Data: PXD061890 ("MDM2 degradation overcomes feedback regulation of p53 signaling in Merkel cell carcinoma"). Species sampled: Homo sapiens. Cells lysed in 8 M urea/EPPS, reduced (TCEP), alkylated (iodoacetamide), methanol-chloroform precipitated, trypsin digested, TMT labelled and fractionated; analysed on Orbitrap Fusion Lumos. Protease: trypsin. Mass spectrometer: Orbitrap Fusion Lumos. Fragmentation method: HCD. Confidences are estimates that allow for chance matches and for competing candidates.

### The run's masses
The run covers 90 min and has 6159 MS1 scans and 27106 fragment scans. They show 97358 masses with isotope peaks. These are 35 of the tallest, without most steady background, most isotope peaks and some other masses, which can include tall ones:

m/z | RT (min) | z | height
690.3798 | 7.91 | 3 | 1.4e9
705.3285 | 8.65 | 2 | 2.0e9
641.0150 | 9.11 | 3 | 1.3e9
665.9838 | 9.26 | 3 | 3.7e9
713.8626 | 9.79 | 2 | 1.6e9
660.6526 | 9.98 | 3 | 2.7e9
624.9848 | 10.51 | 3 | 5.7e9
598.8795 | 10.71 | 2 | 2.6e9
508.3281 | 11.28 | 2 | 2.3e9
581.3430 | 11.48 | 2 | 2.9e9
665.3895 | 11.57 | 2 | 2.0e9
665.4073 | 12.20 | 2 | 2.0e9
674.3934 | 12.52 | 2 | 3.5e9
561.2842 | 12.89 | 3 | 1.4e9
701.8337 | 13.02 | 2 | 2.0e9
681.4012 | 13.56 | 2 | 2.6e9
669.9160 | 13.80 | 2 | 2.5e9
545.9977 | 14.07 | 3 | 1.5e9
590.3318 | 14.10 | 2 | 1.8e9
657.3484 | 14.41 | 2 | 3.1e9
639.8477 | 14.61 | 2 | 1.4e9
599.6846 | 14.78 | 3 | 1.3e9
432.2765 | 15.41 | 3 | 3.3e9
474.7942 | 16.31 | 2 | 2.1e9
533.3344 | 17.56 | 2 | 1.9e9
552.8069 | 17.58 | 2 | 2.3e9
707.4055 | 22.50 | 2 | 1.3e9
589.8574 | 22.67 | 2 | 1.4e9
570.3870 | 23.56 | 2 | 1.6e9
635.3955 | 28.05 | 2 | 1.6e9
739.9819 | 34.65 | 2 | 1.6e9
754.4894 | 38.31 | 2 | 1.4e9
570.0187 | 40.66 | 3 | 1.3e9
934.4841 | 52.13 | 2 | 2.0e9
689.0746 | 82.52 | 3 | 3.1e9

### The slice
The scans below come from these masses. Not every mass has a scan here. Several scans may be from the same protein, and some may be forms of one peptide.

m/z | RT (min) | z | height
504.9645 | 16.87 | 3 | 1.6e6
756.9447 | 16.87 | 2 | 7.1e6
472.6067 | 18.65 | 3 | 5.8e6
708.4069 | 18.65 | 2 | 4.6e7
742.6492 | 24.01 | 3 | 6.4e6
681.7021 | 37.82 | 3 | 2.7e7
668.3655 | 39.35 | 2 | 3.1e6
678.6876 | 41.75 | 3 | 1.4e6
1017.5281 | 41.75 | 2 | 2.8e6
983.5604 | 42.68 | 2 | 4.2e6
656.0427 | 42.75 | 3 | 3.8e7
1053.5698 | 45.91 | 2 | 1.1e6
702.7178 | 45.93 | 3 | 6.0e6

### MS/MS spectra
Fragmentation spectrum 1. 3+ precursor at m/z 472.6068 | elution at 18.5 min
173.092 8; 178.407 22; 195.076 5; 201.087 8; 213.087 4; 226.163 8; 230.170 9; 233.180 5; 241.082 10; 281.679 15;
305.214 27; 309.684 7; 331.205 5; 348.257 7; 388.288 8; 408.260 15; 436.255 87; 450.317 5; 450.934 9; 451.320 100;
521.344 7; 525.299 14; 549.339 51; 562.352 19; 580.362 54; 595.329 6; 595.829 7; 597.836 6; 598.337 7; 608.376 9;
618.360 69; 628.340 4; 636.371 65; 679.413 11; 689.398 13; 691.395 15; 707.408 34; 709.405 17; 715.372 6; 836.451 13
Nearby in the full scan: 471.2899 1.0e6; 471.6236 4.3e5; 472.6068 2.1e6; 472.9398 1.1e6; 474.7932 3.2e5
Ions assigned: {"451.320": "y1", "226.163": "y1++", "580.362": "y2", "709.405": "y3", "436.255": "b1", "549.339": "b2", "636.371": "b3", "707.408": "b4", "836.451": "b5", "562.352": "y2-H2O", "281.679": "y2-H2O++", "691.395": "y3-H2O", "618.360": "b3-H2O", "689.398": "b4-H2O", "408.260": "a1", "521.344": "a2", "608.376": "a3", "679.413": "a4", "173.092": "internal AE-CO", "201.087": "internal AE", "305.214": "intact tag"}
Suggested sequence: (+304.21)-MLSAEEK(+304.21)
Certainty: 99%
Competing matches: none in contention
Source protein: Hemoglobin fetal subunit beta (P02081, Bos taurus) (or a close relative), a common contaminant

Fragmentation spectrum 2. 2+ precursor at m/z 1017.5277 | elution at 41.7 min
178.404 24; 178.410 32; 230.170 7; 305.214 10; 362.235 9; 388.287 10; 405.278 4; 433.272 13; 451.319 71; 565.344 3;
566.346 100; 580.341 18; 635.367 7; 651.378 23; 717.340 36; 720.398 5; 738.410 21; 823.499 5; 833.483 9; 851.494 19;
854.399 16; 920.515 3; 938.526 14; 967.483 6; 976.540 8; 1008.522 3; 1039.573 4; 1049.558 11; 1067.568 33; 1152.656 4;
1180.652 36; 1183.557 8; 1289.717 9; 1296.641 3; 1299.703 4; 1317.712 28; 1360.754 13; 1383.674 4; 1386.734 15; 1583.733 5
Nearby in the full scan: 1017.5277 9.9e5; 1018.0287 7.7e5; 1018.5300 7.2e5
Ions assigned: {"451.319": "y1", "566.346": "y2", "717.340": "y3", "854.399": "y4", "967.483": "y5", "1183.557": "y7", "1296.641": "y8", "1383.674": "y9", "362.235": "b1", "433.272": "b2", "580.341": "b3", "651.378": "b4", "738.410": "b5", "851.494": "b6", "938.526": "b7", "1067.568": "b8", "1180.652": "b9", "1317.712": "b10", "1583.733": "b12", "720.398": "b5-H2O", "833.483": "b6-H2O", "920.515": "b7-H2O", "1049.558": "b8-H2O", "1299.703": "b10-H2O", "405.278": "a2", "823.499": "a6", "1039.573": "a8", "1152.656": "a9", "1289.717": "a10", "1008.522": "p-H2O++", "305.214": "intact tag"}
Suggested sequence: (+304.21)-GAFASLSELHC(+47.98)DK(+304.21)
Certainty: 90%
Competing matches: none in contention
Source protein: Hemoglobin fetal subunit beta (P02081, Bos taurus) (or a close relative), a common contaminant

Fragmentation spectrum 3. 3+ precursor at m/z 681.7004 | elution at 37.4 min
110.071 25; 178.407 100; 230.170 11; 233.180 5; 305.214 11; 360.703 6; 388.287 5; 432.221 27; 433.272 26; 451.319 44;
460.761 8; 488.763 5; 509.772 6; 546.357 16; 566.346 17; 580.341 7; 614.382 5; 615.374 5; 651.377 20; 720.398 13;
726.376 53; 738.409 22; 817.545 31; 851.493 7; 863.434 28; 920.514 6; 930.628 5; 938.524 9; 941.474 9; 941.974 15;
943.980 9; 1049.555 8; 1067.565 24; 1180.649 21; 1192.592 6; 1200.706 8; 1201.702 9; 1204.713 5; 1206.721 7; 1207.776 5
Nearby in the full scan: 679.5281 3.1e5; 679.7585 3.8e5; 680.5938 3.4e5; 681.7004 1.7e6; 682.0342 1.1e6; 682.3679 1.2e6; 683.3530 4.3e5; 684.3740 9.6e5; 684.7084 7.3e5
Relative to scan 2, the neutral mass is about 9.04 Da heavier. Recurring here: that scan's b4, b5, b6, b7, b8, b9, y1 and y2. Shifted by that mass: scan 2's y3 to 726.376, y4 to 863.434, y7 to 1192.592.
Ions assigned: {"451.319": "y1", "566.346": "y2", "726.376": "y3", "863.434": "y4", "432.221": "y4++", "488.763": "y5++", "1192.592": "y7", "433.272": "b2", "580.341": "b3", "651.377": "b4", "738.409": "b5", "851.493": "b6", "938.524": "b7", "1067.565": "b8", "1180.649": "b9", "720.398": "b5-H2O", "920.514": "b7-H2O", "1049.555": "b8-H2O", "110.071": "H immonium", "305.214": "intact tag"}
Suggested sequence: (+304.21)-GAFASLSELHC(+57.02)DK(+304.21)
Certainty: 99%
Competing matches: none in contention
Source protein: Hemoglobin fetal subunit beta (P02081, Bos taurus) (or a close relative), a common contaminant

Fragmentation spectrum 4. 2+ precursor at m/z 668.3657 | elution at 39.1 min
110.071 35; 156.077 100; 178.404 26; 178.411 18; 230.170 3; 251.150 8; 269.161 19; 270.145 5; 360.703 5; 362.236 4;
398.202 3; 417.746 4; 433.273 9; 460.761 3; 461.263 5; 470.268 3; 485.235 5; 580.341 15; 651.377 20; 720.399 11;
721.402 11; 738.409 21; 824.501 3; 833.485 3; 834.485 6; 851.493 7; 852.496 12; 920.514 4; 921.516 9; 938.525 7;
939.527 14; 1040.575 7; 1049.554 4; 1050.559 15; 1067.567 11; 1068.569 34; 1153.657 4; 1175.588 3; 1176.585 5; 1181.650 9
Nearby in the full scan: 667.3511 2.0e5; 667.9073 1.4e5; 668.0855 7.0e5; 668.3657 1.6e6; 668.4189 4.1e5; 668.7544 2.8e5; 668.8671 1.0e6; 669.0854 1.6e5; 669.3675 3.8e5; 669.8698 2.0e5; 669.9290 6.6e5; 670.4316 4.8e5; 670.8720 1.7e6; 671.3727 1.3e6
Compared with scan 3, this peptide measures about 707.36 Da lighter. Recurring here: scan 3's b2, b3, b4, b5, b6, b7 and b8. Moved by the same mass: that scan's y4 to 156.077 (y1 here), y7 to 485.235 (y4 here).
Ions assigned: {"156.077": "y1", "269.161": "y2", "398.202": "y3", "485.235": "y4", "362.236": "b1", "433.273": "b2", "580.341": "b3", "651.377": "b4", "738.409": "b5", "851.493": "b6", "938.525": "b7", "1067.567": "b8", "251.150": "y2-H2O", "720.399": "b5-H2O", "833.485": "b6-H2O", "920.514": "b7-H2O", "1049.554": "b8-H2O", "110.071": "H immonium"}
Suggested sequence: (+304.21)-GAFASLSELH
Certainty: 99%
Competing matches: none in contention
Source protein: Hemoglobin fetal subunit beta (P02081, Bos taurus) (or a close relative), a common contaminant

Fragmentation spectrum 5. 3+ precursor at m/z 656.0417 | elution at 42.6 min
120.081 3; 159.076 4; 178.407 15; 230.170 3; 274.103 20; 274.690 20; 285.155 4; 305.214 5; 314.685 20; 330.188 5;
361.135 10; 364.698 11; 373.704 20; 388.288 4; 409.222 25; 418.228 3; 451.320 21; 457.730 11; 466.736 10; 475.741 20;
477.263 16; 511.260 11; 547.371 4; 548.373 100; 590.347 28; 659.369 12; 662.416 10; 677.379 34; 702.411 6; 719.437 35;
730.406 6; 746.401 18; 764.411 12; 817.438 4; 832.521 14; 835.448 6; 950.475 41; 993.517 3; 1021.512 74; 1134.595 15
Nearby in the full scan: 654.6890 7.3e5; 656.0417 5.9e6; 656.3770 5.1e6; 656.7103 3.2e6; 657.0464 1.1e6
Ions assigned: {"451.320": "y1", "548.373": "y2", "274.690": "y2++", "662.416": "y3", "719.437": "y4", "832.521": "y5", "477.263": "b2", "590.347": "b3", "677.379": "b4", "764.411": "b5", "835.448": "b6", "950.475": "b7", "1021.512": "b8", "1134.595": "b9", "702.411": "y4-NH3", "659.369": "b4-H2O", "746.401": "b5-H2O", "817.438": "b6-H2O", "993.517": "a8", "159.076": "internal SA", "274.103": "internal SAD", "285.155": "internal LGN", "361.135": "internal SSAD", "305.214": "intact tag"}
Suggested sequence: (+304.21)-GDLSSADAILGNPK(+304.21)
Certainty: 99%
Competing matches: none in contention
Source protein: Hemoglobin fetal subunit beta (P02081, Bos taurus) (or a close relative), a common contaminant

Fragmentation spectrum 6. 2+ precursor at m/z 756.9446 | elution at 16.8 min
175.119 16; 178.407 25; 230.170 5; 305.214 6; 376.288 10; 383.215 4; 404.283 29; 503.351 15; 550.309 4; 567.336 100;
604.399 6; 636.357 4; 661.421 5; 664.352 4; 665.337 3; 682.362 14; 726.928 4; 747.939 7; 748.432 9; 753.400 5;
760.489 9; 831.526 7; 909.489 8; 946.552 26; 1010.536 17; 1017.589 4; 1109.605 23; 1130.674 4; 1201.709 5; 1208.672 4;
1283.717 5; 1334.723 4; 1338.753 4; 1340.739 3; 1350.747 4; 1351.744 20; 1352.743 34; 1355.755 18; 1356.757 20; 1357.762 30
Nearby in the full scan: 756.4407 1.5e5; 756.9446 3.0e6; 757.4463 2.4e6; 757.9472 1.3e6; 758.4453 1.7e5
Ions assigned: {"175.119": "y1", "383.215": "y3", "567.336": "y5", "682.362": "y6", "753.400": "y7", "909.489": "y9", "1010.536": "y10", "1109.605": "y11", "404.283": "b1", "503.351": "b2", "604.399": "b3", "661.421": "b4", "760.489": "b5", "831.526": "b6", "946.552": "b7", "1017.589": "b8", "1130.674": "b9", "1201.709": "b10", "550.309": "y5-NH3", "665.337": "y6-NH3", "376.288": "a1", "747.939": "p-H2O++", "748.432": "p-NH3++", "305.214": "intact tag"}
Suggested sequence: (+304.21)-VVTGVAN(+0.98)ALAHR
Certainty: 99%
Competing matches: none in contention
Source protein: Hemoglobin fetal subunit beta (P02081, Bos taurus) (or a close relative), a common contaminant

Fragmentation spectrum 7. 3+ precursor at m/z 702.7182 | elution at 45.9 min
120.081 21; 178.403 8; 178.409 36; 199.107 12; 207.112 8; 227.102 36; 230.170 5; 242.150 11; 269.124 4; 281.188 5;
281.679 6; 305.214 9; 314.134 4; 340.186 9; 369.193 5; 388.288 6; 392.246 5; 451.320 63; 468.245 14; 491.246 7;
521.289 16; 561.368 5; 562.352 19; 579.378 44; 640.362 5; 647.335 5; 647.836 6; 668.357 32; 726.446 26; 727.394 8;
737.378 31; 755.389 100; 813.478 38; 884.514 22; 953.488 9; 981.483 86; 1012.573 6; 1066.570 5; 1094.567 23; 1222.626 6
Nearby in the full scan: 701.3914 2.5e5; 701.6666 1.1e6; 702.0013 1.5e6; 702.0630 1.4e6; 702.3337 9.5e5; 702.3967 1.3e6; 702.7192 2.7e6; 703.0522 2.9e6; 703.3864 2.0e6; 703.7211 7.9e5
Ions assigned: {"451.320": "y1", "579.378": "y2", "726.446": "y3", "813.478": "y4", "884.514": "y5", "1012.573": "y6", "392.246": "b1", "521.289": "b2", "668.357": "b3", "755.389": "b4", "981.483": "b6", "1094.567": "b7", "1222.626": "b8", "561.368": "y2-H2O", "562.352": "y2-NH3", "281.679": "y2-NH3++", "737.378": "b4-H2O", "640.362": "a3", "727.394": "a4", "953.488": "a6", "1066.570": "a7", "199.107": "internal PE-CO", "227.102": "internal PE", "242.150": "internal LQ", "314.134": "internal SPE", "340.186": "internal PEL", "468.245": "internal PELQ", "120.081": "F immonium", "305.214": "intact tag"}
Suggested sequence: (+304.21)-SEFSPELQASFQK(+304.21)
Certainty: 99%
Competing matches: none in contention
Source protein: Hemoglobin fetal subunit beta (P02081, Bos taurus) (or a close relative), a common contaminant

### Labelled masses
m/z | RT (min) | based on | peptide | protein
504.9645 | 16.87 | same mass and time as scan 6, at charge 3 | (+304.21)-VVTGVAN(+0.98)ALAHR | Hemoglobin fetal subunit beta (P02081) of Bos taurus (or a close relative), a contaminant
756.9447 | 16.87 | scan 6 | (+304.21)-VVTGVAN(+0.98)ALAHR | Hemoglobin fetal subunit beta (P02081) of Bos taurus (or a close relative), a contaminant
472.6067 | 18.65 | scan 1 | (+304.21)-MLSAEEK(+304.21) | Hemoglobin fetal subunit beta (P02081) of Bos taurus (or a close relative), a contaminant
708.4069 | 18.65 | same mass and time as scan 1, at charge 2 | (+304.21)-MLSAEEK(+304.21) | Hemoglobin fetal subunit beta (P02081) of Bos taurus (or a close relative), a contaminant
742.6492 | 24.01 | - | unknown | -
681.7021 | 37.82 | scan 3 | (+304.21)-GAFASLSELHC(+57.02)DK(+304.21) | Hemoglobin fetal subunit beta (P02081) of Bos taurus (or a close relative), a contaminant
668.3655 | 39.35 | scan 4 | (+304.21)-GAFASLSELH | Hemoglobin fetal subunit beta (P02081) of Bos taurus (or a close relative), a contaminant
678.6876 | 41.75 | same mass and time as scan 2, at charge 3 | (+304.21)-GAFASLSELHC(+47.98)DK(+304.21) | Hemoglobin fetal subunit beta (P02081) of Bos taurus (or a close relative), a contaminant
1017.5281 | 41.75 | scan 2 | (+304.21)-GAFASLSELHC(+47.98)DK(+304.21) | Hemoglobin fetal subunit beta (P02081) of Bos taurus (or a close relative), a contaminant
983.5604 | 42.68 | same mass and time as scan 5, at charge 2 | (+304.21)-GDLSSADAILGNPK(+304.21) | Hemoglobin fetal subunit beta (P02081) of Bos taurus (or a close relative), a contaminant
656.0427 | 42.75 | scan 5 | (+304.21)-GDLSSADAILGNPK(+304.21) | Hemoglobin fetal subunit beta (P02081) of Bos taurus (or a close relative), a contaminant
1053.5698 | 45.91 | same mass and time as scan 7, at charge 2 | (+304.21)-SEFSPELQASFQK(+304.21) | Hemoglobin fetal subunit beta (P02081) of Bos taurus (or a close relative), a contaminant
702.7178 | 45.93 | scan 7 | (+304.21)-SEFSPELQASFQK(+304.21) | Hemoglobin fetal subunit beta (P02081) of Bos taurus (or a close relative), a contaminant

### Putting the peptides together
- Scans 1, 2, 3, 4, 5, 6 and 7: 6 peptides of Hemoglobin fetal subunit beta (P02081, Bos taurus), a common contaminant. These scans cover residues 1-7, 45-58, 82-94 and 119-143 of its 145 residues.